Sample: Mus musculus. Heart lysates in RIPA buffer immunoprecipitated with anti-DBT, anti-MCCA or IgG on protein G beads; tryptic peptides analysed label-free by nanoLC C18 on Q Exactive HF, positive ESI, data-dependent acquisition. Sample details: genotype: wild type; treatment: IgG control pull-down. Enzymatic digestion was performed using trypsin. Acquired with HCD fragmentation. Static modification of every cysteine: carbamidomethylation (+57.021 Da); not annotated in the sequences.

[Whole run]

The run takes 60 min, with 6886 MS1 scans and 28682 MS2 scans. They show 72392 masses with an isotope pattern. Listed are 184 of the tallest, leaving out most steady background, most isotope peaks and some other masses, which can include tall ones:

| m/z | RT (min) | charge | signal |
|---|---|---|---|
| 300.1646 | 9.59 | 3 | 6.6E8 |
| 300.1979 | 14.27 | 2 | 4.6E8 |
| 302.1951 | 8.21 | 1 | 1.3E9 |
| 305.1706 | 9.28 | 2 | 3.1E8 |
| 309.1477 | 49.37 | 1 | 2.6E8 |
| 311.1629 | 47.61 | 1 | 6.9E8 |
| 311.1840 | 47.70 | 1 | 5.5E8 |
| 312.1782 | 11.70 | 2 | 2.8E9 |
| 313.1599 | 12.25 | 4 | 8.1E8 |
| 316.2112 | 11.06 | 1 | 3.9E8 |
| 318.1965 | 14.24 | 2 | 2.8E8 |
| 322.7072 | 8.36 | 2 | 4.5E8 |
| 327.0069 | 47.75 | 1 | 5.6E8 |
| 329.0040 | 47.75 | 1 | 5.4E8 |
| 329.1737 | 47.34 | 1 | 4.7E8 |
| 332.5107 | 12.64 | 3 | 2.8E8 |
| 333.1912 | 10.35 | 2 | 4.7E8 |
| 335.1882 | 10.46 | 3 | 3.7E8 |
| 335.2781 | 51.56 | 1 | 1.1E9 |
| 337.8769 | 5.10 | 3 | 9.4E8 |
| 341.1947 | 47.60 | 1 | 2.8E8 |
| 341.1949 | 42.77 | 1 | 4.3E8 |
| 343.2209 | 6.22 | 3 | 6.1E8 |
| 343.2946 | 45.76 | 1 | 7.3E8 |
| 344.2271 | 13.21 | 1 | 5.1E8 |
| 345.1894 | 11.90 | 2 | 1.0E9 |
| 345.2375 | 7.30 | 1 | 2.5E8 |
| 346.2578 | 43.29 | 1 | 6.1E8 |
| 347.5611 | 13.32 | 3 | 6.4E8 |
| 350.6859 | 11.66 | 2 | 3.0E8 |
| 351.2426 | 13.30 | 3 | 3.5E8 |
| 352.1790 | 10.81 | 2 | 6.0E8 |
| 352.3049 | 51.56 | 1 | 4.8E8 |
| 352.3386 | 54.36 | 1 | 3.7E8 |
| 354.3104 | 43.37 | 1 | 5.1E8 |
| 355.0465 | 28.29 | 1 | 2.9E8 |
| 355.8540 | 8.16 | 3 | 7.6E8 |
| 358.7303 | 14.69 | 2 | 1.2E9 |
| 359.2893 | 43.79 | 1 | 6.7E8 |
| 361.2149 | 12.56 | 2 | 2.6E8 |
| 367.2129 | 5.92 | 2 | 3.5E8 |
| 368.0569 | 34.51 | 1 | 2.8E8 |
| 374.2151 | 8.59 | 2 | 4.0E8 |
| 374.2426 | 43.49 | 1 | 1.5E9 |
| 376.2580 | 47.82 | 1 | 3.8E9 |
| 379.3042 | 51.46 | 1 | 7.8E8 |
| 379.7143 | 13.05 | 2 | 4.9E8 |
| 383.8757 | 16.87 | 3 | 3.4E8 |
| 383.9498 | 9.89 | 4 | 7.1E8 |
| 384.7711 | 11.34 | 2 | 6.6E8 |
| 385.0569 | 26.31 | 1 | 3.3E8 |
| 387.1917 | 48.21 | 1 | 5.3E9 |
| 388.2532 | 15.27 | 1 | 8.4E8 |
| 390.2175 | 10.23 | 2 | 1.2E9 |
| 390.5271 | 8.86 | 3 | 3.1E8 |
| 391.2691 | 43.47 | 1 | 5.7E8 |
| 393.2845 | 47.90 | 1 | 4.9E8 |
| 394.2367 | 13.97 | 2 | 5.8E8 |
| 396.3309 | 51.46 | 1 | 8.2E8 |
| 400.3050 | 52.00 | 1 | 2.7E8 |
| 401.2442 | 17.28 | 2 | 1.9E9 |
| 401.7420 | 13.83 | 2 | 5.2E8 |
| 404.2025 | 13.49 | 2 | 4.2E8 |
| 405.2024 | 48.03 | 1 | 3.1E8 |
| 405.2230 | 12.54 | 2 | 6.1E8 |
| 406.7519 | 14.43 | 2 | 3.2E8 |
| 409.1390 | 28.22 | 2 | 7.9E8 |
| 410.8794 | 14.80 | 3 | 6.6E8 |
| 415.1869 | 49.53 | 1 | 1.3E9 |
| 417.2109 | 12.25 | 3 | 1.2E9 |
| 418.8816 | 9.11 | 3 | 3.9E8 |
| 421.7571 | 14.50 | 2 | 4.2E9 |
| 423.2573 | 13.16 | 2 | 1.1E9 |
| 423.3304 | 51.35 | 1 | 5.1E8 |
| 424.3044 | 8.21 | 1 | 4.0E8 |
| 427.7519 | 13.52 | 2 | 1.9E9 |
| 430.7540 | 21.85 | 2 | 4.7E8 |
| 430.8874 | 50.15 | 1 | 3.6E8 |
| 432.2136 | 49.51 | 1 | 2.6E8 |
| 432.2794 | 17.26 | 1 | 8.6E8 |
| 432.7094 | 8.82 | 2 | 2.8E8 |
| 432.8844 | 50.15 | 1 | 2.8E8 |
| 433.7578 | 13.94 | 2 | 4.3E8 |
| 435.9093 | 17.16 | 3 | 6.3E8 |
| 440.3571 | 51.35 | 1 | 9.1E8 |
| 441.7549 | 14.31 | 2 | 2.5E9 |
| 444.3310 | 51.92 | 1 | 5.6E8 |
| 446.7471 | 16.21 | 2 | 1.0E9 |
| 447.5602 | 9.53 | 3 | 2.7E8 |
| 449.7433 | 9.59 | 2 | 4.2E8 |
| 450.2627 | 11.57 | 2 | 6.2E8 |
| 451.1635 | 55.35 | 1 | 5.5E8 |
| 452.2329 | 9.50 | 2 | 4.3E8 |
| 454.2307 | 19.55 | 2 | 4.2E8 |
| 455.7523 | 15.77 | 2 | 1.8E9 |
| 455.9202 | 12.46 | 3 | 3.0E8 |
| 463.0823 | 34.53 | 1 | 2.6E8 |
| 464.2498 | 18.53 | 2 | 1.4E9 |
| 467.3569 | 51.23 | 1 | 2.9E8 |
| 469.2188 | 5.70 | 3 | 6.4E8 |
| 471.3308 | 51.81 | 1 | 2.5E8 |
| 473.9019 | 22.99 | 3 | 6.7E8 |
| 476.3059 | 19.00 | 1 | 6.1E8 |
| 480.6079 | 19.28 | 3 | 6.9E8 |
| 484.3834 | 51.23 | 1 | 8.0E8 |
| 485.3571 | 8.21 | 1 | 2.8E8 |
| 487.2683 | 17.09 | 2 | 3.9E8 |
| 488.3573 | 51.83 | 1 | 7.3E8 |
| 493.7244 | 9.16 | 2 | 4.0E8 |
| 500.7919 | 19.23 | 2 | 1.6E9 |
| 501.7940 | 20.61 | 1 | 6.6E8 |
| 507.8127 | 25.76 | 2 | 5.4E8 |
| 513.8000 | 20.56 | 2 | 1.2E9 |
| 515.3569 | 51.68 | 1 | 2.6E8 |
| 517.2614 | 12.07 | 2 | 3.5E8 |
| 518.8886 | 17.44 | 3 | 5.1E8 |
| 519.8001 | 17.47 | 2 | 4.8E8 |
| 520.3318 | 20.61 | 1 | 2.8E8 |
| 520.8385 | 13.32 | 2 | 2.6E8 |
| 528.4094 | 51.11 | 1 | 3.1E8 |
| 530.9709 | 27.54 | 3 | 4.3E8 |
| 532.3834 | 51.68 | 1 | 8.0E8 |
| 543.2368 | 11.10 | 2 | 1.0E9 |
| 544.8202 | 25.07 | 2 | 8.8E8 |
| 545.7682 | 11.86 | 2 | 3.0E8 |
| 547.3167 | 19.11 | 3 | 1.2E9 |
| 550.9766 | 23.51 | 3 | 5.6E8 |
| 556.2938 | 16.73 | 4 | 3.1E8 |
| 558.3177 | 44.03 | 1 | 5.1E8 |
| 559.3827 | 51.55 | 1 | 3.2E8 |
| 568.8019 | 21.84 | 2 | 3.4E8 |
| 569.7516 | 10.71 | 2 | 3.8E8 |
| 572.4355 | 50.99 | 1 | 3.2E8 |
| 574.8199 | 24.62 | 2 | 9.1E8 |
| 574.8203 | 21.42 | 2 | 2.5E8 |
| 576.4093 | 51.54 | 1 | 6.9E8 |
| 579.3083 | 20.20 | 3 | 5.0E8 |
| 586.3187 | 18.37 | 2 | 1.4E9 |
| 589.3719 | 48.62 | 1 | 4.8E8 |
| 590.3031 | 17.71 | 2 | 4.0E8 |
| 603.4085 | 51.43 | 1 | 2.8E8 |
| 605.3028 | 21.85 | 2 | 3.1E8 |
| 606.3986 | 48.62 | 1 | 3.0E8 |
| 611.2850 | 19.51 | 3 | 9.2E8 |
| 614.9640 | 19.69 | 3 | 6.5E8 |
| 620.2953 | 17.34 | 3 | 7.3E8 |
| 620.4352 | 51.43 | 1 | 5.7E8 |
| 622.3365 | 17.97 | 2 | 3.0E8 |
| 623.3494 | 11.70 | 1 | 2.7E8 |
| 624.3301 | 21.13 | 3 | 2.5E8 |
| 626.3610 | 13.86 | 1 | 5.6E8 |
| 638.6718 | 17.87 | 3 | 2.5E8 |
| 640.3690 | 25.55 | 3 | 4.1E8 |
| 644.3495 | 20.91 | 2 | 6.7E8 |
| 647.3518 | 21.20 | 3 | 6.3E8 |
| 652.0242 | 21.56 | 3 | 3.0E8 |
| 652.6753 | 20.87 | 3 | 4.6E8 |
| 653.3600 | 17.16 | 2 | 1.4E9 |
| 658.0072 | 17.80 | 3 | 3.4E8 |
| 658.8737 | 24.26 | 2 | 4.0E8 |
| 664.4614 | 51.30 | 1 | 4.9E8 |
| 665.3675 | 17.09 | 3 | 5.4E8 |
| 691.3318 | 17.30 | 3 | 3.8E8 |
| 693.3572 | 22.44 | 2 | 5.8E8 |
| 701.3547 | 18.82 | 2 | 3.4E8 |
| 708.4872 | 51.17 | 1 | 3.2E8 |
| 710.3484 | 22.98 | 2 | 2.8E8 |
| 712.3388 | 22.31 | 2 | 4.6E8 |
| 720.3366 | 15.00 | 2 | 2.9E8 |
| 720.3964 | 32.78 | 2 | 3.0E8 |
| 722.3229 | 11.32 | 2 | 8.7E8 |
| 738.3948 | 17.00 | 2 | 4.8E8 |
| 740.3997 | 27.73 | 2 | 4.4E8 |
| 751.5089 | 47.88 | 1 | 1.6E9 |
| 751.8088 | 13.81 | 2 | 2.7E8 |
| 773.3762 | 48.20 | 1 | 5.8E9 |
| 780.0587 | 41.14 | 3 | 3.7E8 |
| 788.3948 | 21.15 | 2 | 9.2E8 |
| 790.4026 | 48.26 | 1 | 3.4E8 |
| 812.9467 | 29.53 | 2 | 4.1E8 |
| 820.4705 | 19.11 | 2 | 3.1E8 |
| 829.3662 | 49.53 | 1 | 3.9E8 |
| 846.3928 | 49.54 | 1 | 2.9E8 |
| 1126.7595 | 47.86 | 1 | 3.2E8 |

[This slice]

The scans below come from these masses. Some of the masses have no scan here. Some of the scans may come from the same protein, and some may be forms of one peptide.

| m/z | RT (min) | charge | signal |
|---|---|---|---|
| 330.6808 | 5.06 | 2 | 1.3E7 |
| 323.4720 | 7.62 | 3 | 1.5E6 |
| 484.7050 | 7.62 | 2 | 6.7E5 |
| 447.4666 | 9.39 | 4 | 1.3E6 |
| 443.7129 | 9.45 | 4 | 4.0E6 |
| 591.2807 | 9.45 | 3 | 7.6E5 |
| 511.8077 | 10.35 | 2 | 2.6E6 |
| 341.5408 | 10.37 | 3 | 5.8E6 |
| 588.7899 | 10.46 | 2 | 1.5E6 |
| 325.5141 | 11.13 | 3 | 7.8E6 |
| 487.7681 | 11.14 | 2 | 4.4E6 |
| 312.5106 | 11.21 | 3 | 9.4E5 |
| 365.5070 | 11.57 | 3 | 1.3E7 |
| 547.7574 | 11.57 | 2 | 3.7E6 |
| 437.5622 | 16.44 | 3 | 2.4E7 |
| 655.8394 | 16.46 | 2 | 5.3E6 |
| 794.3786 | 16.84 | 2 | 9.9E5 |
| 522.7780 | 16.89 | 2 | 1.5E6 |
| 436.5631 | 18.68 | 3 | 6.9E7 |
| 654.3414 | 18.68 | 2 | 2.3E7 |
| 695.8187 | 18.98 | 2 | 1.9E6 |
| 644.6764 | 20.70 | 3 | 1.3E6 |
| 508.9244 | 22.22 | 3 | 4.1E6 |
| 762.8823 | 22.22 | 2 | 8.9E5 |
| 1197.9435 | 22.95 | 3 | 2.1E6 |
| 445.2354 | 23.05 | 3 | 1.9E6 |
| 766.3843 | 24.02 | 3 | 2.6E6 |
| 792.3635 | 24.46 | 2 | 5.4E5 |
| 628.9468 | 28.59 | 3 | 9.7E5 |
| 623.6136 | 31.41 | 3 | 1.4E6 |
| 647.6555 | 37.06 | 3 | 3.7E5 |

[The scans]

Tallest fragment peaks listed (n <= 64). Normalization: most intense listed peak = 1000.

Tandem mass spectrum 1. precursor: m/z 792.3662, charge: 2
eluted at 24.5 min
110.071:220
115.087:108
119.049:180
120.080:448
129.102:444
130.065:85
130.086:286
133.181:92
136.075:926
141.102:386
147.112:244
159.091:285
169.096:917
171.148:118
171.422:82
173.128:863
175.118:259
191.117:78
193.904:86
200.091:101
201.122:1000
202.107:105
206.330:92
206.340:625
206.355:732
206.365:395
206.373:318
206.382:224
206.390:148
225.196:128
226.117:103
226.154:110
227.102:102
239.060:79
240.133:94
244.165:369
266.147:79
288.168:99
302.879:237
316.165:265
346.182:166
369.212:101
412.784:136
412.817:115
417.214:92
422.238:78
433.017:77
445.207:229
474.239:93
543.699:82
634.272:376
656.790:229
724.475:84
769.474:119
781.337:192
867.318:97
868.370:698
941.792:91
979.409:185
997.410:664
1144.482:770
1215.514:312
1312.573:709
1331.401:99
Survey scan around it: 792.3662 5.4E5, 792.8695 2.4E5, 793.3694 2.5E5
Labelled peaks: 175.118 [y1 +R] | 346.182 [y3 +GN] | 474.239 [y4 +Q] | 634.272 [y5 +C] | 781.337 [y6 +F] | 868.370 [y7 +S] | 997.410 [y8 +E] | 1144.482 [y9 +F] | 1215.514 [y10 +A] | 1312.573 [y11 +P] | 656.790 [y11 2+] | 201.122 [b2 +SL] | 369.212 [b4 +AP] | 979.409 [y8-H2O] | 422.238 [b5-H2O] | 173.128 [a2] | 244.165 [a3] | 141.102 [internal-AP-CO] | 169.096 [internal-AP] | 240.133 [internal-APA] | 316.165 [internal-PAF] | 445.207 [internal-PAFE] | 120.080 [immonium F]
Candidate sequences:
* SLAPAFESFCQGNR: 0.99
From: D-glutamate cyclase, mitochondrial (Dglucy, Q8BH86)

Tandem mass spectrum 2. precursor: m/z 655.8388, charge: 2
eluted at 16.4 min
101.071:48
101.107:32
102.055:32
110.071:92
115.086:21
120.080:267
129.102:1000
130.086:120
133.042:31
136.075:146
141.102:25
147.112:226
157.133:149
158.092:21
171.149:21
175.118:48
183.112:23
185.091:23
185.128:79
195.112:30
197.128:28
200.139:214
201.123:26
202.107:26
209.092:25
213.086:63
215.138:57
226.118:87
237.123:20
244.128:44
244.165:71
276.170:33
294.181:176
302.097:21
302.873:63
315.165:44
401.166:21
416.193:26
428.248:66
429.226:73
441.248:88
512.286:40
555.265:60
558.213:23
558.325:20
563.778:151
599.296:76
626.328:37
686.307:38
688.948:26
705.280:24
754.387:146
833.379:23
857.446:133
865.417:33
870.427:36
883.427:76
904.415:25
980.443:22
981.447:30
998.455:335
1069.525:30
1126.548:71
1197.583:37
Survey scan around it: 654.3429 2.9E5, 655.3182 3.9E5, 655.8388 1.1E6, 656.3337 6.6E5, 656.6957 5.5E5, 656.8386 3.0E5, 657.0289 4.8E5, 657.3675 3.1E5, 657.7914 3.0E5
Labelled peaks: 147.112 [y1 +K] | 294.181 [y2 +F] | 441.248 [y3 +F] | 512.286 [y4 +A] | 626.328 [y5 +N] | 754.387 [y7 +GA] | 883.427 [y8 +E] | 998.455 [y9 +D] | 1126.548 [y10 +K] | 563.778 [y10 2+] | 1197.583 [y11 +A] | 599.296 [y11 2+] | 185.128 [b2 +IA] | 428.248 [b4 +KD] | 870.427 [b9] | 129.102 [y1-H2O] | 130.086 [y1-NH3] | 276.170 [y2-H2O] | 865.417 [y8-H2O] | 980.443 [y9-H2O] | 555.265 [y10-NH3 2+] | 157.133 [a2] | 200.139 [internal-AK] | 244.128 [internal-KD] | 302.097 [internal-DEG] | 315.165 [internal-AKD] | 101.107 [immonium K] | 102.055 [immonium E] | 120.080 [immonium F]
Candidate sequences:
* IAKDEGANAFFK: 0.99
From: ADP/ATP translocase 1 (Slc25a4, P48962)

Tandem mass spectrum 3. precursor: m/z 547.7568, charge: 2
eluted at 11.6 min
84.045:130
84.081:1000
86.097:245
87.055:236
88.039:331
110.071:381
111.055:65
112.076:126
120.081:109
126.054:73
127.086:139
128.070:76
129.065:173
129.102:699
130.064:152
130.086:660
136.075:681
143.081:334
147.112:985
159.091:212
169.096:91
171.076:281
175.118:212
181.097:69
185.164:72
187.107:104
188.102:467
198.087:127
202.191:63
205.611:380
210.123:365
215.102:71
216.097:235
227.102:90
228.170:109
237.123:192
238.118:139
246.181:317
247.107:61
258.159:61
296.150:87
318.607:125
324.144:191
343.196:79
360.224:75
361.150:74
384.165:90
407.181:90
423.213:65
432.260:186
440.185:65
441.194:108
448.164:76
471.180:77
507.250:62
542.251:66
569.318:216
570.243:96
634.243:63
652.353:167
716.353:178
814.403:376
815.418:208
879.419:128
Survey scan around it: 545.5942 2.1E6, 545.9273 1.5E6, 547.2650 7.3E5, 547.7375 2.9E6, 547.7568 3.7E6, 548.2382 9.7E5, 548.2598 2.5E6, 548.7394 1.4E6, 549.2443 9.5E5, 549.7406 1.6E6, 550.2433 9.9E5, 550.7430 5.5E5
Labelled peaks: 147.112 [y1 +K] | 246.181 [y2 +V] | 432.260 [y3 +W] | 569.318 [y4 +H] | 716.353 [y5 +M[Oxidation]] | 879.419 [y6 +Y] | 216.097 [b2 +NT] | 129.102 [y1-H2O] | 130.086 [y1-NH3] | 228.170 [y2-H2O] | 652.353 [y5-CH4SO] | 815.418 [y6-CH4SO] | 198.087 [b2-H2O] | 361.150 [b3-H2O] | 87.055 [a1] | 188.102 [a2] | 423.213 [internal-HWV] | 448.164 [internal-YM[Oxidation]H] | 471.180 [internal-M[Oxidation]HW] | 634.243 [internal-YM[Oxidation]HW] | 84.081 [immonium K-NH3] | 110.071 [immonium H] | 136.075 [immonium Y] | 159.091 [immonium W]
Candidate sequences:
* NTYM[Oxidation]HWVK: 0.99
From: Immunoglobulin heavy variable V14-3 (Ighv14-3, A0A075B5R9)

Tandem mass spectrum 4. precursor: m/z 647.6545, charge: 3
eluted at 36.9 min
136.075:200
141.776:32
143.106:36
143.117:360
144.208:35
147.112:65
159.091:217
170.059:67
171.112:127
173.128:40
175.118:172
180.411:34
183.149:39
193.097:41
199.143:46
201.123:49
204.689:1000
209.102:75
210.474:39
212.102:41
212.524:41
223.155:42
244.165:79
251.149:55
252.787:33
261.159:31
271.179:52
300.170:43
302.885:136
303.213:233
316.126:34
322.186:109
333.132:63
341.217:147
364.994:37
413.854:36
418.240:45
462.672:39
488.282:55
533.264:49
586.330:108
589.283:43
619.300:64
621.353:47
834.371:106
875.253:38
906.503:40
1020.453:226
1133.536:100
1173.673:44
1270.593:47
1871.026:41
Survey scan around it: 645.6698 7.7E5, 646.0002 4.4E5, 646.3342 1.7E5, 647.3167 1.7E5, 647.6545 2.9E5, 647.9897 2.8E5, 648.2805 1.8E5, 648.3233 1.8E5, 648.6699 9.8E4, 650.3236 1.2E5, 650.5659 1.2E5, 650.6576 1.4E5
Labelled peaks: 175.118 [y1 +R] | 303.213 [y2 +K] | 418.240 [y3 +D] | 533.264 [y4 +D] | 834.371 [y6 +WD] | 1020.453 [y7 +W] | 1133.536 [y8 +I] | 1270.593 [y9 +H] | 171.112 [b2 +GL] | 143.117 [a2] | 322.186 [internal-LAH] | 159.091 [immonium W]
Candidate sequences:
* GLEWLAHIWWDDDKR isolated at M+1: 0.99
From: Anti-human Fc gamma receptor III 3G8 gamma heavy chain variable region (Q811U5)

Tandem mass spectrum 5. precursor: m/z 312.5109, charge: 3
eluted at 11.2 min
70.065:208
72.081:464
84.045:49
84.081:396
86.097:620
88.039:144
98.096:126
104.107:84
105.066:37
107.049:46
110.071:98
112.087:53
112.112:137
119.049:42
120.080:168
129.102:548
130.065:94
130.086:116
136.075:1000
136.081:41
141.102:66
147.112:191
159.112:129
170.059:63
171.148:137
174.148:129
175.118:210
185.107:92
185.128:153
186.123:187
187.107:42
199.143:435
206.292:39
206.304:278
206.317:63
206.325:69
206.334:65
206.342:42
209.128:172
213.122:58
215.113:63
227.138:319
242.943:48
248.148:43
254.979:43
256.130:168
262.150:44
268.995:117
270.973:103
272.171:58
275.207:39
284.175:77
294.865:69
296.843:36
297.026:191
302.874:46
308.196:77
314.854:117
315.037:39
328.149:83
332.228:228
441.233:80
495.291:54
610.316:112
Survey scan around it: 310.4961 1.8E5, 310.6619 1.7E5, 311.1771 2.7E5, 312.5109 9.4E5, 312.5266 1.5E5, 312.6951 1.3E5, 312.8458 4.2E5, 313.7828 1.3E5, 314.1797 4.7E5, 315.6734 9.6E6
Labelled peaks: 147.112 [y1 +K] | 275.207 [y2 +K] | 332.228 [y3 +G] | 495.291 [y4 +Y] | 248.148 [y4 2+] | 610.316 [y5 +D] | 227.138 [b2 +[Delta:H(2)C(2)]-LS] | 441.233 [b4 +VD] | 129.102 [y1-H2O] | 130.086 [y1-NH3] | 209.128 [b2-H2O] | 308.196 [b3-H2O] | 112.112 [a1] | 199.143 [a2] | 159.112 [internal-SV-CO] | 186.123 [internal-GK] | 187.107 [internal-SV] | 72.081 [immonium V] | 84.081 [immonium K-NH3] | 86.097 [immonium L/I] | 88.039 [immonium D] | 136.075 [immonium Y]
Candidate sequences:
* [Delta:H(2)C(2)]-LSVDYGKK: 0.85
From: Tubulin alpha-1B chain (Tuba1b, P05213) (or a close relative)

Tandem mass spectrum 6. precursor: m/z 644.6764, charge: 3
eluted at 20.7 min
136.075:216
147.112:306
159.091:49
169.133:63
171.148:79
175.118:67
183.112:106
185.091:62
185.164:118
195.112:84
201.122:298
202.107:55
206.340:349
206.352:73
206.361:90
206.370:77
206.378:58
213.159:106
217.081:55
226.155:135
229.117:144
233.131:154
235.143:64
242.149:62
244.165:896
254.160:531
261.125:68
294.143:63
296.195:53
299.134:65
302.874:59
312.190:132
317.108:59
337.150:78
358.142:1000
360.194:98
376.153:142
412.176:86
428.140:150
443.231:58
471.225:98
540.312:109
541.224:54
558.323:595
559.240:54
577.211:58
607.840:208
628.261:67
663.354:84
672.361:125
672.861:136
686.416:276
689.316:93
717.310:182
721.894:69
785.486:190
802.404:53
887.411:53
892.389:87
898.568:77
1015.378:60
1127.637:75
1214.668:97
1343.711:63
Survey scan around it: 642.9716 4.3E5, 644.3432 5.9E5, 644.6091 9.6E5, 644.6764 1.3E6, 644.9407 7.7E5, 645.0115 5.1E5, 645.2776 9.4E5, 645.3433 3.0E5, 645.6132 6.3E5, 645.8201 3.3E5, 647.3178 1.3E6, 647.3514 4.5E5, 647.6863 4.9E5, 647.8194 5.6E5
Labelled peaks: 175.118 [y1 +R] | 360.194 [y3 +NA] | 201.122 [b2 +SL] | 443.231 [b4 +QN] | 1127.637 [b10] | 1214.668 [b11 +S] | 607.840 [b11 2+] | 721.894 [b13 2+ +DL] | 471.225 [y4-H2O] | 183.112 [b2-H2O] | 541.224 [b5-NH3] | 628.261 [b6-NH3]
Candidate sequences:
* SLQNDSVKVRSDLENAR isolated at M+1: 0.30
From: Sacsin (Sacs, Q9JLC8), if the peptide is right

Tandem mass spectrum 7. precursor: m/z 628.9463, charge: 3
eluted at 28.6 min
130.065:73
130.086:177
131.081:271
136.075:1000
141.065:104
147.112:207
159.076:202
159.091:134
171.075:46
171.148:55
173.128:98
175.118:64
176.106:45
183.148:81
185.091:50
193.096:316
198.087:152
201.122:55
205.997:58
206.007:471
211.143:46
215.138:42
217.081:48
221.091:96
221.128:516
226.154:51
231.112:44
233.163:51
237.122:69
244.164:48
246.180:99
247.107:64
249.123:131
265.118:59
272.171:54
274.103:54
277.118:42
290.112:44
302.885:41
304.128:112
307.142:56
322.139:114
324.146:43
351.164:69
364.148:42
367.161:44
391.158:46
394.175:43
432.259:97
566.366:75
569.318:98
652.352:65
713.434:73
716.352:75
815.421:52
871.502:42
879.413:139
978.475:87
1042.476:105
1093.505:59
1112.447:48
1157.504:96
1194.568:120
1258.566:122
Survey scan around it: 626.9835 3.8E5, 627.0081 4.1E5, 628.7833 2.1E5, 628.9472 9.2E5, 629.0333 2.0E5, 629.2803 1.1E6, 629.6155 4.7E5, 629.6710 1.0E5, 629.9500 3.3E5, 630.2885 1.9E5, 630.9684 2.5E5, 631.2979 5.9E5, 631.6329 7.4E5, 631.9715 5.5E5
Labelled peaks: 147.112 [y1 +K] | 246.180 [y2 +V] | 432.259 [y3 +W] | 569.318 [y4 +H] | 716.352 [y5 +M[Oxidation]] | 879.413 [y6 +Y] | 1042.476 [y7 +Y] | 1157.504 [y8 +D] | 159.076 [b2 +AS] | 130.086 [y1-NH3] | 652.352 [y5-CH4SO] | 815.421 [y6-CH4SO] | 978.475 [y7-CH4SO] | 1093.505 [y8-CH4SO] | 141.065 [b2-H2O] | 198.087 [b3-H2O] | 131.081 [a2] | 193.096 [internal-GY-CO] | 217.081 [internal-TD] | 221.091 [internal-GY] | 221.128 [internal-TF-CO] | 231.112 [internal-TF-H2O] | 237.122 [internal-YT-CO] | 247.107 [internal-YT-H2O] | 249.123 [internal-TF] | 265.118 [internal-YT] | 304.128 [internal-GYT-H2O] | 322.139 [internal-GYT] | 324.146 [internal-HW] | 364.148 [internal-FTD] | 136.075 [immonium Y] | 159.091 [immonium W]
Candidate sequences:
* ASGYTFTDYYM[Oxidation]HWVK: 0.99
From: Immunoglobulin heavy variable 1-34 (Ighv1-34, A0A075B5V2)

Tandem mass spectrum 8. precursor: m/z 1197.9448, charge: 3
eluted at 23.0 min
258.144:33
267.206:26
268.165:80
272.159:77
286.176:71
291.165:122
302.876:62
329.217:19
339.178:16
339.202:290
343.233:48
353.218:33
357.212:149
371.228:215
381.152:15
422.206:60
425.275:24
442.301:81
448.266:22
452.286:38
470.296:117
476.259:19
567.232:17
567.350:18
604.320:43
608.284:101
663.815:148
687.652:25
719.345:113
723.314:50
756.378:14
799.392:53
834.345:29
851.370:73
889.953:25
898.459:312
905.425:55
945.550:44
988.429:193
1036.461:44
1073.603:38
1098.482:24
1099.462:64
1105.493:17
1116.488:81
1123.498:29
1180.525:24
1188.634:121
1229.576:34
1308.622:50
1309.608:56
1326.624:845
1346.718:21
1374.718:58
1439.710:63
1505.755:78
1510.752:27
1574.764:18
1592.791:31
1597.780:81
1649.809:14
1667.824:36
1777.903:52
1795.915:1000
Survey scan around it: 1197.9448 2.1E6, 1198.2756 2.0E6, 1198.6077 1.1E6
Labelled peaks: no ion series assigned
Candidate sequences: no peptide assigned

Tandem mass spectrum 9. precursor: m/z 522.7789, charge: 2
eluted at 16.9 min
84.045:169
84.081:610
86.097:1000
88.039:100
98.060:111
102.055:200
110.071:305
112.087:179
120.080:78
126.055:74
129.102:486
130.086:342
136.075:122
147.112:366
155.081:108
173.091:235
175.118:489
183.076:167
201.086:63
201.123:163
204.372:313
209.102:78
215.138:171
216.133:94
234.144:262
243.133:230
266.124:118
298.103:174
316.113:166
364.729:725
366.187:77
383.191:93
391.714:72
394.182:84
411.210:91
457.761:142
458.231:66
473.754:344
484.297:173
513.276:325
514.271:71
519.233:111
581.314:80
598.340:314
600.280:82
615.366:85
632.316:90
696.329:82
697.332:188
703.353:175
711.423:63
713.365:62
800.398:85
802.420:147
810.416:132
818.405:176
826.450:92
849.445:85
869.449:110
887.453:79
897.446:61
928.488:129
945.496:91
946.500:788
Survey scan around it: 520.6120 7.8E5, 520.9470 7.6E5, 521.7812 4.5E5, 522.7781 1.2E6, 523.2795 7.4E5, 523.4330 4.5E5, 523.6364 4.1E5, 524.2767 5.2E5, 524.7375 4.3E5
Labelled peaks: 175.118 [y1 +R] | 519.233 [y4 +SCP] | 632.316 [y5 +L] | 703.353 [y6 +A] | 802.420 [y7 +V] | 243.133 [b2 +LE] | 215.138 [a2] | 84.045 [immonium E-H2O] | 86.097 [immonium L/I] | 102.055 [immonium E] | 112.087 [immonium R-NH3]
Candidate sequences:
* LEVALSCPR: 0.99
From: Fas-activated serine/threonine kinase (Fastk, Q9JIX9)

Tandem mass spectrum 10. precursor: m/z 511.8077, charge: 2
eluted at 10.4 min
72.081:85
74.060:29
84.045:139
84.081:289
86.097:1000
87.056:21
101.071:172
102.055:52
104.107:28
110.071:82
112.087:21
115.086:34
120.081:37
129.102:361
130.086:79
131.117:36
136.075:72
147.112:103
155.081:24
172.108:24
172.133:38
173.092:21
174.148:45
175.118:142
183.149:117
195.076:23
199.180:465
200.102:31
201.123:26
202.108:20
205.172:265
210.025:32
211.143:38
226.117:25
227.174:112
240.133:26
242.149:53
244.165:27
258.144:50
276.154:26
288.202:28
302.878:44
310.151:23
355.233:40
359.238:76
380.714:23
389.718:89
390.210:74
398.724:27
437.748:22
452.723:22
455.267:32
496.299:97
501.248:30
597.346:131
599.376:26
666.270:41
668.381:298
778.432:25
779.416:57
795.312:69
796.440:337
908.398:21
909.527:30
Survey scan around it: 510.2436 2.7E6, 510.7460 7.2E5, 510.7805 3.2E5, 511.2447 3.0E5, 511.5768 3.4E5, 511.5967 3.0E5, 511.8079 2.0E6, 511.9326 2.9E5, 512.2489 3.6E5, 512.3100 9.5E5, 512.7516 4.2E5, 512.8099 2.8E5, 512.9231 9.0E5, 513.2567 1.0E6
Labelled peaks: 175.118 [y1 +R] | 288.202 [y2 +I] | 359.238 [y3 +A] | 496.299 [y4 +H] | 597.346 [y5 +T] | 668.381 [y6 +A] | 796.440 [y7 +Q] | 398.724 [y7 2+] | 909.527 [y8 +L] | 455.267 [y8 2+] | 227.174 [b2 +LL] | 355.233 [b3 +Q] | 778.432 [y7-H2O] | 779.416 [y7-NH3] | 389.718 [y7-H2O 2+] | 390.210 [y7-NH3 2+] | 199.180 [a2] | 155.081 [internal-AT-H2O] | 172.108 [internal-QA-CO] | 173.092 [internal-AT] | 200.102 [internal-QA] | 242.149 [internal-LQ] | 310.151 [internal-ATH] | 74.060 [immonium T] | 84.045 [immonium Q-NH3] | 86.097 [immonium L/I] | 101.071 [immonium Q] | 110.071 [immonium H] | 112.087 [immonium R-NH3]
Candidate sequences:
* LLQATHAIR: 0.99
From: D-glutamate cyclase, mitochondrial (Dglucy, Q8BH86)

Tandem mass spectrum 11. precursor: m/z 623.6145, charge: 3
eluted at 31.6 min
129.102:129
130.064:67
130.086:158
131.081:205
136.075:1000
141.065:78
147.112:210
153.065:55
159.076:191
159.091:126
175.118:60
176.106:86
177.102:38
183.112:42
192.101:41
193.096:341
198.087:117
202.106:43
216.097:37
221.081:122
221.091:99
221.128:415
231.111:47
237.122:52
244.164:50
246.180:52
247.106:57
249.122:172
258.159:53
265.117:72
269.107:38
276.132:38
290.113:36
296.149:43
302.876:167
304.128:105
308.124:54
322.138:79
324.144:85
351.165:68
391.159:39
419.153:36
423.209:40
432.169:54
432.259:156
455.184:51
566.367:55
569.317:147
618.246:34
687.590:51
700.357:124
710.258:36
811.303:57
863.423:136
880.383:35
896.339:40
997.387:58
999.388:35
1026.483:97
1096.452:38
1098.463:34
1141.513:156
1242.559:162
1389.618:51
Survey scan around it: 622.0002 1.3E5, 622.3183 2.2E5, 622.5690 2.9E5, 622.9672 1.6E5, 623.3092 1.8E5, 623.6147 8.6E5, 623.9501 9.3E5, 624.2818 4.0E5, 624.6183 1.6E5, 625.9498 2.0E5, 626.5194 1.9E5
Compared with scan 7, the neutral mass is about 16.00 Da lighter. Shared peaks include scan 7's b2, y1, y2, y3 and y4. Moved by the same mass: that scan's y5 to 700.357, y6 to 863.423, y7 to 1026.483, y8 to 1141.513.
Labelled peaks: 147.112 [y1 +K] | 246.180 [y2 +V] | 432.259 [y3 +W] | 569.317 [y4 +H] | 700.357 [y5 +M] | 863.423 [y6 +Y] | 1026.483 [y7 +Y] | 1141.513 [y8 +D] | 1242.559 [y9 +T] | 1389.618 [y10 +F] | 159.076 [b2 +AS] | 216.097 [b3 +G] | 129.102 [y1-H2O] | 130.086 [y1-NH3] | 141.065 [b2-H2O] | 198.087 [b3-H2O] | 131.081 [a2] | 193.096 [internal-GY-CO] | 221.091 [internal-GY] | 221.128 [internal-TF-CO] | 231.111 [internal-TF-H2O] | 237.122 [internal-YT-CO] | 247.106 [internal-YT-H2O] | 249.122 [internal-TF] | 265.117 [internal-YT] | 269.107 [internal-MH] | 290.113 [internal-SGY-H2O] | 296.149 [internal-HW-CO] | 304.128 [internal-GYT-H2O] | 308.124 [internal-SGY] | 322.138 [internal-GYT] | 324.144 [internal-HW] | 432.169 [internal-YMH] | 455.184 [internal-MHW] | 618.246 [internal-YMHW] | 136.075 [immonium Y] | 159.091 [immonium W]
Candidate sequences:
* ASGYTFTDYYMHWVK: 0.99
From: Immunoglobulin heavy variable 1-34 (Ighv1-34, A0A075B5V2)

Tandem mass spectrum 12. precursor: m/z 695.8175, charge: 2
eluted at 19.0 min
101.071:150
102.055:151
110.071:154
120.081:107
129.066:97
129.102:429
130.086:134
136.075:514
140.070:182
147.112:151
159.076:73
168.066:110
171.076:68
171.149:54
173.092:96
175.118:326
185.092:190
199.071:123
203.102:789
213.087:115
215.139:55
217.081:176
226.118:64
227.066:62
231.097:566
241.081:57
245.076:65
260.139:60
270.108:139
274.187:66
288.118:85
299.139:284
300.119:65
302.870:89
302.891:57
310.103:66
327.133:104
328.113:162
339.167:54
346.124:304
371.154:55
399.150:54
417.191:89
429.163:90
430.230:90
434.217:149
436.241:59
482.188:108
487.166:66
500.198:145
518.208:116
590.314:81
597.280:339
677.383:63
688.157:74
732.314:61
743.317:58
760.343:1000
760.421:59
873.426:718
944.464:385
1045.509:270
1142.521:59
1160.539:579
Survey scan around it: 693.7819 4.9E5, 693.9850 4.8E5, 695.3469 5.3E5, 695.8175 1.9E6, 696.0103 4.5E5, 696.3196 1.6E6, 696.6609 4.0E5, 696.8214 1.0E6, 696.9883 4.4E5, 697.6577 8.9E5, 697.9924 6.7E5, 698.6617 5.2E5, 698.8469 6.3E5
Labelled peaks: 175.118 [y1 +R] | 274.187 [y2 +V] | 434.217 [y3 +C] | 597.280 [y4 +Y] | 760.343 [y5 +Y] | 873.426 [y6 +I] | 944.464 [y7 +A] | 1045.509 [y8 +T] | 1160.539 [y9 +D] | 231.097 [b2 +TE] | 346.124 [b3 +D] | 518.208 [b5 +TA] | 417.191 [y3-NH3] | 743.317 [y5-NH3] | 1142.521 [y9-H2O] | 213.087 [b2-H2O] | 328.113 [b3-H2O] | 429.163 [b4-H2O] | 500.198 [b5-H2O] | 203.102 [a2] | 173.092 [internal-TA] | 199.071 [internal-DT-H2O] | 217.081 [internal-DT] | 227.066 [internal-ED-H2O] | 245.076 [internal-ED] | 270.108 [internal-DTA-H2O] | 288.118 [internal-DTA] | 299.139 [internal-YY-CO] | 327.133 [internal-YY] | 487.166 [internal-YYC] | 102.055 [immonium E] | 136.075 [immonium Y]
Candidate sequences:
* TEDTAIYYCVR: 0.99
From: a variant or close relative of Igh protein (Igh, Q66K04)

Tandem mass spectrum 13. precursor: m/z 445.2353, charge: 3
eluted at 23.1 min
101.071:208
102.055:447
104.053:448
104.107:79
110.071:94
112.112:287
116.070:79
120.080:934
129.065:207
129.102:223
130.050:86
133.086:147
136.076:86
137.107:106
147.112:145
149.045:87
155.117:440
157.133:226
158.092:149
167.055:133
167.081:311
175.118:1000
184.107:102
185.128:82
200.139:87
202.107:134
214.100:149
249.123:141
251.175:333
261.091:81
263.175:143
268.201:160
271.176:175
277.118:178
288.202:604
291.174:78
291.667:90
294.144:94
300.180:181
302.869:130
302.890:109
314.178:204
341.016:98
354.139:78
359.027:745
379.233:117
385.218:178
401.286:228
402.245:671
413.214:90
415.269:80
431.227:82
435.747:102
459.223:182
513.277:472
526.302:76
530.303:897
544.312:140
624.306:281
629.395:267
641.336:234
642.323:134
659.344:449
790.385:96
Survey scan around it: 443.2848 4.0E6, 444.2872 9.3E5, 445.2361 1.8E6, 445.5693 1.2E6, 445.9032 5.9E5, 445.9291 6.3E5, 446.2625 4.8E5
Labelled peaks: 175.118 [y1 +R] | 288.202 [y2 +L] | 402.245 [y3 +N] | 530.303 [y4 +Q] | 659.344 [y5 +E] | 790.385 [y6 +M] | 268.201 [b2 +[Delta:H(2)C(2)]-IK] | 415.269 [b3 +F] | 544.312 [b4 +E] | 158.092 [y1-NH3] | 271.176 [y2-NH3] | 385.218 [y3-NH3] | 513.277 [y4-NH3] | 641.336 [y5-H2O] | 642.323 [y5-NH3] | 251.175 [b2-NH3] | 526.302 [b4-H2O] | 112.112 [a1] | 249.123 [internal-FE-CO] | 261.091 [internal-EM] | 277.118 [internal-FE] | 101.071 [immonium Q] | 102.055 [immonium E] | 104.053 [immonium M] | 120.080 [immonium F]
Candidate sequences:
* [Delta:H(2)C(2)]-IKFEMEQNLR: 0.90
From: Keratin, type I cytoskeletal 9 (KRT9, P35527, Homo sapiens) (or a close relative), a common contaminant

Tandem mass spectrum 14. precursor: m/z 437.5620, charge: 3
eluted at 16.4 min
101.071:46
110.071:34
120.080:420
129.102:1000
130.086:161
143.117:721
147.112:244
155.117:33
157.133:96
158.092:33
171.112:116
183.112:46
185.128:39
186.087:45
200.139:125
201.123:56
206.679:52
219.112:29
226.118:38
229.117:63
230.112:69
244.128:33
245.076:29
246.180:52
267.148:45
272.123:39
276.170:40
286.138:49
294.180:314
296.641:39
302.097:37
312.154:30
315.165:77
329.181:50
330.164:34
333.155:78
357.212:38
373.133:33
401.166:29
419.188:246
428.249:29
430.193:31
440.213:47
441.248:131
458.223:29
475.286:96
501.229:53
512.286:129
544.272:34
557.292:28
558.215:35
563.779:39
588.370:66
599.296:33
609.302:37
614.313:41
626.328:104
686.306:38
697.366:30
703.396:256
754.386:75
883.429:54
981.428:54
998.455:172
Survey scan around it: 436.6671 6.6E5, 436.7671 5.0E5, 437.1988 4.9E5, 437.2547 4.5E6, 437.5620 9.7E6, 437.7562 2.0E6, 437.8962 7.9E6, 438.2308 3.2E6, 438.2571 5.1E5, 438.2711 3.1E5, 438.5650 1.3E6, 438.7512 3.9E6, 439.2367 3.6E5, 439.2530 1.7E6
The same neutral mass as scan 2, at another charge and at about the same time. The peaks in common include scan 2's y3, y4, y5, y7, y8, y9, y10 2+ and y11 2+.
Labelled peaks: 147.112 [y1 +K] | 294.180 [y2 +F] | 441.248 [y3 +F] | 512.286 [y4 +A] | 626.328 [y5 +N] | 697.366 [y6 +A] | 754.386 [y7 +G] | 883.429 [y8 +E] | 998.455 [y9 +D] | 563.779 [y10 2+ +K] | 599.296 [y11 2+ +A] | 185.128 [b2 +IA] | 428.249 [b4 +KD] | 557.292 [b5 +E] | 614.313 [b6 +G] | 129.102 [y1-H2O] | 130.086 [y1-NH3] | 276.170 [y2-H2O] | 609.302 [y5-NH3] | 981.428 [y9-NH3] | 157.133 [a2] | 302.097 [internal-DEG] | 315.165 [internal-AKD] | 333.155 [internal-NAF] | 373.133 [internal-DEGA] | 430.193 [internal-KDEG] | 120.080 [immonium F]
Candidate sequences:
* IAKDEGANAFFK: 0.99
From: ADP/ATP translocase 1 (Slc25a4, P48962)

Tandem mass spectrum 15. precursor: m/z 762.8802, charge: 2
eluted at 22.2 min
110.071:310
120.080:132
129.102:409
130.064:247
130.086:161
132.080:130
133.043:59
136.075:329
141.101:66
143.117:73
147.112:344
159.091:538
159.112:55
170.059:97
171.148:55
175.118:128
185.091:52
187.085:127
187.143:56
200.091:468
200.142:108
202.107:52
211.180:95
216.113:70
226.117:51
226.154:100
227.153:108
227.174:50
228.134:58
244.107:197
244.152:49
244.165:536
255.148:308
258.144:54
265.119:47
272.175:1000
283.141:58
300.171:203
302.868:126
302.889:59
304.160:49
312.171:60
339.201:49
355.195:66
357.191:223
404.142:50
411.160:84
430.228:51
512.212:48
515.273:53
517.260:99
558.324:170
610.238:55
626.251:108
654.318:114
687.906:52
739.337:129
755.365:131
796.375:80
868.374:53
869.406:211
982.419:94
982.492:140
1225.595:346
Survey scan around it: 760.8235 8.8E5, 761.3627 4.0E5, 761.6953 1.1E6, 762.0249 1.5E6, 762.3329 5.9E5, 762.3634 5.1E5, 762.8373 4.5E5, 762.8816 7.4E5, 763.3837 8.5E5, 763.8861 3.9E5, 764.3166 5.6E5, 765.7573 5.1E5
Labelled peaks: 147.112 [y1 +K] | 244.165 [y2 +P] | 430.228 [y4 +GE] | 517.260 [y5 +S] | 654.318 [y6 +H] | 755.365 [y7 +T] | 869.406 [y8 +N] | 982.492 [y9 +I] | 1225.595 [y11 +GW] | 300.171 [b2 +WI] | 357.191 [b3 +G] | 129.102 [y1-H2O] | 130.086 [y1-NH3] | 226.154 [y2-H2O] | 355.195 [y3-H2O] | 272.175 [a2] | 216.113 [internal-GW-CO] | 228.134 [internal-IN] | 244.107 [internal-GW] | 411.160 [internal-HSGE] | 110.071 [immonium H] | 159.091 [immonium W]
Candidate sequences:
* WIGWINTHSGEPK: 0.99
From: Immunoglobulin heavy variable 9-4 (Ighv9-4, A0A0A6YWH6)

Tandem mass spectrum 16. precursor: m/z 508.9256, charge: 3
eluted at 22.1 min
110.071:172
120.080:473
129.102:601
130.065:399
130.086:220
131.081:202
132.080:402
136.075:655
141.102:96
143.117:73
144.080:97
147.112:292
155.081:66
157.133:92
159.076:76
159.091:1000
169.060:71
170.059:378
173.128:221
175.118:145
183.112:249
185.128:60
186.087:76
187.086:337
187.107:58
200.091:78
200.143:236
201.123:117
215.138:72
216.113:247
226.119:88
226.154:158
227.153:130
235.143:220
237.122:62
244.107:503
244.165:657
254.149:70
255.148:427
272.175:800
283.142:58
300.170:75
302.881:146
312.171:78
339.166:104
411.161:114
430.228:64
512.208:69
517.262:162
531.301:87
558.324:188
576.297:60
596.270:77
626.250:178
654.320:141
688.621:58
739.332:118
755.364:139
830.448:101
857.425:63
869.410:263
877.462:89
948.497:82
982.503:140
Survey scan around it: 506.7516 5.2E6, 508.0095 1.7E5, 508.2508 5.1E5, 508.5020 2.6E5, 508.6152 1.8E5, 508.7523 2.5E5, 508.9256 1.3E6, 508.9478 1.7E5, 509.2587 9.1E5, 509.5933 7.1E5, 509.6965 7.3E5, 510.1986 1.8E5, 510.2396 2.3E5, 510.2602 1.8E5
The same neutral mass as scan 15, at another charge and at about the same time. Shared peaks include scan 15's y1, y2, y4, y5, y6, y7, y8 and y9.
Labelled peaks: 147.112 [y1 +K] | 244.165 [y2 +P] | 187.107 [y3 2+ +E] | 430.228 [y4 +G] | 517.262 [y5 +S] | 654.320 [y6 +H] | 755.364 [y7 +T] | 869.410 [y8 +N] | 982.503 [y9 +I] | 300.170 [b2 +WI] | 129.102 [y1-H2O] | 130.086 [y1-NH3] | 226.154 [y2-H2O] | 272.175 [a2] | 411.161 [internal-HSGE] | 110.071 [immonium H] | 159.091 [immonium W]
Candidate sequences:
* WIGWINTHSGEPK: 0.99
From: Immunoglobulin heavy variable 9-4 (Ighv9-4, A0A0A6YWH6)

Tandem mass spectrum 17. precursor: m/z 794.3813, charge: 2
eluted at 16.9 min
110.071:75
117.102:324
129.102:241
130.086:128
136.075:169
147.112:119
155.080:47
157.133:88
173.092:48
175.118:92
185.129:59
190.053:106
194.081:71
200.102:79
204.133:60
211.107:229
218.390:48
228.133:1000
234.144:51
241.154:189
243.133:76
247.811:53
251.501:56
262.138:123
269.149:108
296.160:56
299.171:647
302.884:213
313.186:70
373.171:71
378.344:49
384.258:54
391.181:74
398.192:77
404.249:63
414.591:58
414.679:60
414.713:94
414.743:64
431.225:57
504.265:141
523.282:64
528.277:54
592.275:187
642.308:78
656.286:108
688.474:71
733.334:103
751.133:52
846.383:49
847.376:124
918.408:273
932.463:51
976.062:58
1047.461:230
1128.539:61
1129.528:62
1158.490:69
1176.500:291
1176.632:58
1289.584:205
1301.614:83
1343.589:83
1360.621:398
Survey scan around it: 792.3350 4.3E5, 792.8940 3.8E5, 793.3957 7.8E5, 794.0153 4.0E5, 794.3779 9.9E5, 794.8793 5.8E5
Labelled peaks: 147.112 [y1 +K] | 262.138 [y2 +N[Deamidated]] | 391.181 [y3 +E] | 504.265 [y4 +L] | 733.334 [y6 +ND] | 847.376 [y7 +N] | 918.408 [y8 +A] | 1047.461 [y9 +E] | 1176.500 [y10 +E] | 1289.584 [y11 +L] | 1360.621 [y12 +A] | 228.133 [b2 +VQ] | 299.171 [b3 +A] | 129.102 [y1-H2O] | 130.086 [y1-NH3] | 373.171 [y3-H2O] | 1158.490 [y10-H2O] | 1343.589 [y12-NH3] | 211.107 [b2-NH3] | 523.282 [b5-H2O] | 157.133 [internal-AL-CO] | 185.129 [internal-AL] | 200.102 [internal-QA] | 243.133 [internal-LE] | 313.186 [internal-QAL]
Candidate sequences:
* VQALEEANNDLEN[Deamidated]K: 0.99
From: Keratin, type I cytoskeletal 9 (KRT9, P35527, Homo sapiens) (or a close relative), a common contaminant

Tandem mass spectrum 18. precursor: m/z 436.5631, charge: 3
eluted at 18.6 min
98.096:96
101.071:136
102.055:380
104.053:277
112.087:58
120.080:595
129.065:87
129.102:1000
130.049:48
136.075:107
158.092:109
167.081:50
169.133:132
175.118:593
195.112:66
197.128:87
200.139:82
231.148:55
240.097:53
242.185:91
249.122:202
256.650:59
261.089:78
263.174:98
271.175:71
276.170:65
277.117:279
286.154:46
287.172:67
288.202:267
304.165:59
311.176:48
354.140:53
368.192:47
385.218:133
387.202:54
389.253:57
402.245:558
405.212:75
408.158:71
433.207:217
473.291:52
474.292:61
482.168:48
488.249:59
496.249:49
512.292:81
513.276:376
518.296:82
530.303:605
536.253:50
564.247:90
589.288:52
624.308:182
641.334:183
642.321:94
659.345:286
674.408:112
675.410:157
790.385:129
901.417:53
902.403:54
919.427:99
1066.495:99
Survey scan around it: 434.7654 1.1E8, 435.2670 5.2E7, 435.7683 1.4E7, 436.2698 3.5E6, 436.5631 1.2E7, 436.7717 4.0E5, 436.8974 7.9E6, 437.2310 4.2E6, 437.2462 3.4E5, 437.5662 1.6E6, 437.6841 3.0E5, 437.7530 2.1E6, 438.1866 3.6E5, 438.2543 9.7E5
Against scan 13, the neutral mass is about 26.02 Da lighter. Recurring here: scan 13's y1, y2, y3, y4, y5 and y6. Moved by the same mass: that scan's b2 to 242.185, b3 to 389.253, b4 to 518.296.
Labelled peaks: 175.118 [y1 +R] | 288.202 [y2 +L] | 402.245 [y3 +N] | 530.303 [y4 +Q] | 659.345 [y5 +E] | 790.385 [y6 +M] | 919.427 [y7 +E] | 1066.495 [y8 +F] | 242.185 [b2 +IK] | 389.253 [b3 +F] | 518.296 [b4 +E] | 158.092 [y1-NH3] | 271.175 [y2-NH3] | 385.218 [y3-NH3] | 512.292 [y4-H2O] | 513.276 [y4-NH3] | 641.334 [y5-H2O] | 642.321 [y5-NH3] | 901.417 [y7-H2O] | 902.403 [y7-NH3] | 589.288 [y9-NH3 2+] | 249.122 [internal-FE-CO] | 261.089 [internal-EM] | 276.170 [internal-KF] | 277.117 [internal-FE] | 387.202 [internal-KFE-H2O] | 405.212 [internal-KFE] | 408.158 [internal-FEM] | 536.253 [internal-KFEM] | 101.071 [immonium Q] | 102.055 [immonium E] | 104.053 [immonium M] | 112.087 [immonium R-NH3] | 120.080 [immonium F]
Candidate sequences:
* IKFEMEQNLR: 0.98
From: Keratin, type I cytoskeletal 9 (KRT9, P35527, Homo sapiens) (or a close relative), a common contaminant

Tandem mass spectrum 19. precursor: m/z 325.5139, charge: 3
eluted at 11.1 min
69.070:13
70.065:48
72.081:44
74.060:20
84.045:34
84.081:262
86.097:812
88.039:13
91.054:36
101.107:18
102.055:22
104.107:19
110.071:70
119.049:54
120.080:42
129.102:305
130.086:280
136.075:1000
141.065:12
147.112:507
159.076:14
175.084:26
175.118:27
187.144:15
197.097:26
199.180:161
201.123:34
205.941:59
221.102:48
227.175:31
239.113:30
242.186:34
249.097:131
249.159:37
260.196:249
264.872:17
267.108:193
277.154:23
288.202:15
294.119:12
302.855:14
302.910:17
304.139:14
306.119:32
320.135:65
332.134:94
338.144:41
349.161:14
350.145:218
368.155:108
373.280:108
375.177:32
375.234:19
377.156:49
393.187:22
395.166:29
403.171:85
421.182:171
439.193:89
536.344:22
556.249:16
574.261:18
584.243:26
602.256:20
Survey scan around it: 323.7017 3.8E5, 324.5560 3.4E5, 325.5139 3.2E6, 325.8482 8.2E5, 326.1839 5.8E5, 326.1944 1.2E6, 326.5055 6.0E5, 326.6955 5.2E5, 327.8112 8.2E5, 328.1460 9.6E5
Labelled peaks: 147.112 [y1 +K] | 74.060 [y1 2+] | 260.196 [y2 +I] | 373.280 [y3 +L] | 187.144 [y3 2+] | 536.344 [y4 +Y] | 267.108 [b2 +EH] | 368.155 [b3 +T] | 439.193 [b4 +A] | 602.256 [b5 +Y] | 129.102 [y1-H2O] | 130.086 [y1-NH3] | 242.186 [y2-H2O] | 249.097 [b2-H2O] | 350.145 [b3-H2O] | 421.182 [b4-H2O] | 584.243 [b5-H2O] | 102.055 [a1] | 239.113 [a2] | 574.261 [a5] | 199.180 [internal-LI-CO] | 227.175 [internal-LI] | 249.159 [internal-YL-CO] | 277.154 [internal-YL] | 84.045 [immonium E-H2O] | 84.081 [immonium K-NH3] | 86.097 [immonium L/I] | 101.107 [immonium K] | 110.071 [immonium H] | 136.075 [immonium Y]
Candidate sequences:
* EHTAYLIK: 0.99
From: Cytochrome b-c1 complex subunit 1, mitochondrial (Uqcrc1, Q9CZ13)

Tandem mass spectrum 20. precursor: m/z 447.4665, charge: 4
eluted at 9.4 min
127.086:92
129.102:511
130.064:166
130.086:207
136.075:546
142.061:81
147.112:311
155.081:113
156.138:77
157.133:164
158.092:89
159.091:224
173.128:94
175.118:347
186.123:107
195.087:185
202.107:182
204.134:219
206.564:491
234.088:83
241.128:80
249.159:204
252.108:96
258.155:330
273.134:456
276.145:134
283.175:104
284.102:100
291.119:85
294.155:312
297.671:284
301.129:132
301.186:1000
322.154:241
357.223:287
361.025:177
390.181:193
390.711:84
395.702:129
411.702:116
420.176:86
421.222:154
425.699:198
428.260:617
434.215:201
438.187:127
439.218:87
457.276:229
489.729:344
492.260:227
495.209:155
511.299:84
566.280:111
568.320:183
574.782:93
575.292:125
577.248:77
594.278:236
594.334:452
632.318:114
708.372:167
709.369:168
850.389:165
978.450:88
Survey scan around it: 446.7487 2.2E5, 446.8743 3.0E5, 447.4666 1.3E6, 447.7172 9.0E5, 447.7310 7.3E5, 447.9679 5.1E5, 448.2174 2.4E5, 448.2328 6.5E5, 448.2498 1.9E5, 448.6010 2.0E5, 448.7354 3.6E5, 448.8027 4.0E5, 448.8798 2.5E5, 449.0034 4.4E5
Labelled peaks: 175.118 [y1 +R] | 322.154 [y2 +M[Oxidation]] | 421.222 [y3 +V] | 492.260 [y4 +A] | 390.181 [b6 2+] | 850.389 [b7 +A] | 425.699 [b7 2+] | 978.450 [b8 +Q] | 489.729 [b8 2+] | 574.782 [b10 2+ +LG] | 158.092 [y1-NH3] | 258.155 [y2-CH4SO] | 357.223 [y3-CH4SO] | 428.260 [y4-CH4SO] | 575.292 [y5-CH4SO] | 632.318 [y6-CH4SO] | 249.159 [a2] | 438.187 [internal-YHH] | 136.075 [immonium Y]
Candidate sequences:
* LYHHNNAQLGM[Oxidation]AVM[Oxidation]R: 0.99
From: Histone-lysine N-methyltransferase Smyd1 (Smyd1, P97443)

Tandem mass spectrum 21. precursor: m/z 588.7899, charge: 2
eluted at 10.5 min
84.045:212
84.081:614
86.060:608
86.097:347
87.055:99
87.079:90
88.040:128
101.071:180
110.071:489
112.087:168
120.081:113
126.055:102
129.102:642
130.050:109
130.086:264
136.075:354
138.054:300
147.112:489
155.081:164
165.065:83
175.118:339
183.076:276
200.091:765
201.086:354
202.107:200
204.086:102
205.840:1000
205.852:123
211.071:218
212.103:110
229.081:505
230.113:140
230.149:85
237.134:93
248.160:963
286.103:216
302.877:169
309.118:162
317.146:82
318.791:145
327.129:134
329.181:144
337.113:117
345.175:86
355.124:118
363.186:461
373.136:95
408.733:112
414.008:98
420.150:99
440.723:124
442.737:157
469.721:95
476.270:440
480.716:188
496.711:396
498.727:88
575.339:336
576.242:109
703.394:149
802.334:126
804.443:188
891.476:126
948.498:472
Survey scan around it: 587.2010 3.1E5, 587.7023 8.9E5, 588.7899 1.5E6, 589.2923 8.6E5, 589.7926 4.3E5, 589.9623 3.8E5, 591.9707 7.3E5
Labelled peaks: 147.112 [y1 +K] | 248.160 [y2 +T] | 363.186 [y3 +D] | 476.270 [y4 +I] | 575.339 [y5 +V] | 703.394 [y6 +Q] | 804.443 [y7 +T] | 891.476 [y8 +S] | 948.498 [y9 +G] | 229.081 [b2 +[Acetyl]-AD] | 286.103 [b3 +G] | 373.136 [b4 +S] | 129.102 [y1-H2O] | 130.086 [y1-NH3] | 230.149 [y2-H2O] | 345.175 [y3-H2O] | 211.071 [b2-H2O] | 355.124 [b4-H2O] | 86.060 [a1] | 201.086 [a2] | 212.103 [internal-TQ-H2O] | 230.113 [internal-TQ] | 317.146 [internal-STQ] | 329.181 [internal-TQV] | 84.045 [immonium Q-NH3] | 84.081 [immonium K-NH3] | 86.097 [immonium L/I] | 88.040 [immonium D] | 101.071 [immonium Q]
Candidate sequences:
* [Acetyl]-ADGSTQVIDTK: 0.85
From: Dihydrolipoyl dehydrogenase, mitochondrial (Dld, O08749)

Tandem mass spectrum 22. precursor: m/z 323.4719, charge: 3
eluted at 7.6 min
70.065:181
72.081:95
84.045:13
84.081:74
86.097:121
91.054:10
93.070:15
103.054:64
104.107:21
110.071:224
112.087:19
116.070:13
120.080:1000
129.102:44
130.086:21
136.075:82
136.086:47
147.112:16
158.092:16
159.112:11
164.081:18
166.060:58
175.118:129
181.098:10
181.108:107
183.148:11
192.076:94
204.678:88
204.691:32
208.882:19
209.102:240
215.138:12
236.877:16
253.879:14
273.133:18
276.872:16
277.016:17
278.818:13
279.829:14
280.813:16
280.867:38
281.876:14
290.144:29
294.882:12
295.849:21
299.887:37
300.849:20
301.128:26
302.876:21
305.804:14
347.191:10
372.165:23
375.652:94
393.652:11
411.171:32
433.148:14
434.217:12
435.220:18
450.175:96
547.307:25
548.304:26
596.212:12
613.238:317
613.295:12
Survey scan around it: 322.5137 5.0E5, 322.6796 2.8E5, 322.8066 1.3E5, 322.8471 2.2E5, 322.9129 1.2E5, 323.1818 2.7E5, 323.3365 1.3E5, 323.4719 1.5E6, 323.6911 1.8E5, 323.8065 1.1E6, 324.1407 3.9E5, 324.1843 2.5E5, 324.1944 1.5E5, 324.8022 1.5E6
Labelled peaks: 175.118 [y1 +R] | 290.144 [y2 +D] | 450.175 [y3 +C] | 613.238 [y4 +Y] | 375.652 [y5 2+ +H] | 411.171 [y6 2+ +A] | 158.092 [y1-NH3] | 433.148 [y3-NH3] | 596.212 [y4-NH3] | 181.108 [internal-AH-CO] | 209.102 [internal-AH] | 273.133 [internal-HY-CO] | 301.128 [internal-HY] | 372.165 [internal-AHY] | 110.071 [immonium H] | 112.087 [immonium R-NH3] | 120.080 [immonium F] | 136.075 [immonium Y]
Candidate sequences:
* FAHYCDR: 0.99
From: Histone-lysine N-methyltransferase Smyd1 (Smyd1, P97443)

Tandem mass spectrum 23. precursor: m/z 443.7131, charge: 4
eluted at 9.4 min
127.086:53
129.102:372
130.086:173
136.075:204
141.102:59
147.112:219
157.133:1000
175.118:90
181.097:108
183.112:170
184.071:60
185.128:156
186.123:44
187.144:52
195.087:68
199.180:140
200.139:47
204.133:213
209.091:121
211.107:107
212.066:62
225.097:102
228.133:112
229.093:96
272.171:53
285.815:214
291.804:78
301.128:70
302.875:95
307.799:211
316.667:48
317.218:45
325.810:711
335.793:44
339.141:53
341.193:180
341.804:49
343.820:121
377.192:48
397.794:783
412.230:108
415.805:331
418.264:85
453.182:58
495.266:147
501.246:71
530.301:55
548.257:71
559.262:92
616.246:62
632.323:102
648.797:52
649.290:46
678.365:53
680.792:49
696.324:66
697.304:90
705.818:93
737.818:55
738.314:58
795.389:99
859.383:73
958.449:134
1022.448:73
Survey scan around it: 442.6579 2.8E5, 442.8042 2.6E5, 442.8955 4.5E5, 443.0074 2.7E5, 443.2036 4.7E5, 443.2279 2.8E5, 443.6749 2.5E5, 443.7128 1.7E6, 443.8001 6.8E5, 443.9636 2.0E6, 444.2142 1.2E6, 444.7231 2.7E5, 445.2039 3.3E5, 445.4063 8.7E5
Labelled peaks: 147.112 [y1 +K] | 204.133 [y2 +G] | 341.193 [y3 +H] | 412.230 [y4 +A] | 559.262 [y5 +M[Oxidation]] | 696.324 [y6 +H] | 859.383 [y7 +Y] | 1022.448 [y8 +Y] | 680.792 [y11 2+ +NSH] | 737.818 [y12 2+ +N] | 185.128 [b2 +AL] | 129.102 [y1-H2O] | 130.086 [y1-NH3] | 186.123 [y2-H2O] | 495.266 [y5-CH4SO] | 632.323 [y6-CH4SO] | 795.389 [y7-CH4SO] | 958.449 [y8-CH4SO] | 648.797 [y11-CH4SO 2+] | 705.818 [y12-CH4SO 2+] | 157.133 [a2] | 339.141 [internal-NSH] | 453.182 [internal-NNSH] | 136.075 [immonium Y] | 738.314 [y12 2+ M+1]
Candidate sequences:
* ALLNNSHYYHM[Oxidation]AHGK: 0.99
From: Dihydrolipoyl dehydrogenase, mitochondrial (Dld, O08749)

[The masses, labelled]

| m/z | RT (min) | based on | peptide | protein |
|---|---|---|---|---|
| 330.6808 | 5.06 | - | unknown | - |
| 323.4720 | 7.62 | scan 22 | FAHYCDR | Smyd1 |
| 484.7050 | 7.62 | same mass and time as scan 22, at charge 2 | FAHYCDR | Smyd1 |
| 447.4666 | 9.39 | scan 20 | LYHHNNAQLGM[Oxidation]AVM[Oxidation]R | Smyd1 |
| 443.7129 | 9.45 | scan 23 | ALLNNSHYYHM[Oxidation]AHGK | Dld |
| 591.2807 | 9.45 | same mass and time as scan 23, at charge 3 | ALLNNSHYYHM[Oxidation]AHGK | Dld |
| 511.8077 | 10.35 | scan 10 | LLQATHAIR | Dglucy |
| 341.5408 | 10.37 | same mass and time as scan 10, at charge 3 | LLQATHAIR | Dglucy |
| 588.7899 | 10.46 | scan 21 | [Acetyl]-ADGSTQVIDTK | Dld |
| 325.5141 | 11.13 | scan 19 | EHTAYLIK | Uqcrc1 |
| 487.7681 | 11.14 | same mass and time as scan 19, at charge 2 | EHTAYLIK | Uqcrc1 |
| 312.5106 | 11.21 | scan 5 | [Delta:H(2)C(2)]-LSVDYGKK | Tuba1b (or a close relative) |
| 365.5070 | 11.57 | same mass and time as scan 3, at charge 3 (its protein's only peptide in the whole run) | NTYM[Oxidation]HWVK | Ighv14-3 (rests on one peptide) |
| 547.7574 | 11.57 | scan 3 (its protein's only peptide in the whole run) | NTYM[Oxidation]HWVK | Ighv14-3 (rests on one peptide) |
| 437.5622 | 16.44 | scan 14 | IAKDEGANAFFK | Slc25a4 |
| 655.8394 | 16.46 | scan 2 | IAKDEGANAFFK | Slc25a4 |
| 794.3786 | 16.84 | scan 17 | VQALEEANNDLEN[Deamidated]K | KRT9 of Homo sapiens (or a close relative), a contaminant |
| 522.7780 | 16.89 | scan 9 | LEVALSCPR | Fastk |
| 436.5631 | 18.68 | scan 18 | IKFEMEQNLR | KRT9 of Homo sapiens (or a close relative), a contaminant |
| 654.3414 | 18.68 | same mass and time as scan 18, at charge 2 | IKFEMEQNLR | KRT9 of Homo sapiens (or a close relative), a contaminant |
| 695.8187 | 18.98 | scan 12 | TEDTAIYYCVR | a variant or close relative of Igh |
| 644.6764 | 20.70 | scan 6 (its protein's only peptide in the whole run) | SLQNDSVKVRSDLENAR isolated at M+1 (only a guess) | Sacs, if the peptide is right (rests on one peptide) |
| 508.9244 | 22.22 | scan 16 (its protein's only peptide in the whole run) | WIGWINTHSGEPK | Ighv9-4 (rests on one peptide) |
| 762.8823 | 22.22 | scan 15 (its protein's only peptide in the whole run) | WIGWINTHSGEPK | Ighv9-4 (rests on one peptide) |
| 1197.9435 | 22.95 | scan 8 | unknown | - |
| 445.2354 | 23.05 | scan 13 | [Delta:H(2)C(2)]-IKFEMEQNLR | KRT9 of Homo sapiens (or a close relative), a contaminant |
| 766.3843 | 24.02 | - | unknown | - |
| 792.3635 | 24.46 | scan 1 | SLAPAFESFCQGNR | Dglucy |
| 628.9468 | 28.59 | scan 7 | ASGYTFTDYYM[Oxidation]HWVK | Ighv1-34 |
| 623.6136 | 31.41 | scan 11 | ASGYTFTDYYMHWVK | Ighv1-34 |
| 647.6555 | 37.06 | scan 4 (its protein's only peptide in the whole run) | GLEWLAHIWWDDDKR isolated at M+1 | Anti-human Fc gamma receptor III 3G8 gamma heavy chain variable region (Q811U5) (rests on one peptide) |

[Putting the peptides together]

- Scans 1 and 10: 2 peptides of D-glutamate cyclase, mitochondrial (Dglucy, Q8BH86). These scans cover residues 45-58 and 179-187 of its 617 residues.
- Scans 13, 17 and 18: 2 peptides of Keratin, type I cytoskeletal 9 (KRT9, P35527, Homo sapiens), a common contaminant. These scans cover residues 171-184 and 241-250 of its 623 residues.
- Scans 20 and 22: 2 peptides of Histone-lysine N-methyltransferase Smyd1 (Smyd1, P97443). These scans cover residues 70-76 and 384-398 of its 490 residues.
- Scans 21 and 23: 2 peptides of Dihydrolipoyl dehydrogenase, mitochondrial (Dld, O08749). These scans cover residues 90-104 and 167-177 of its 509 residues.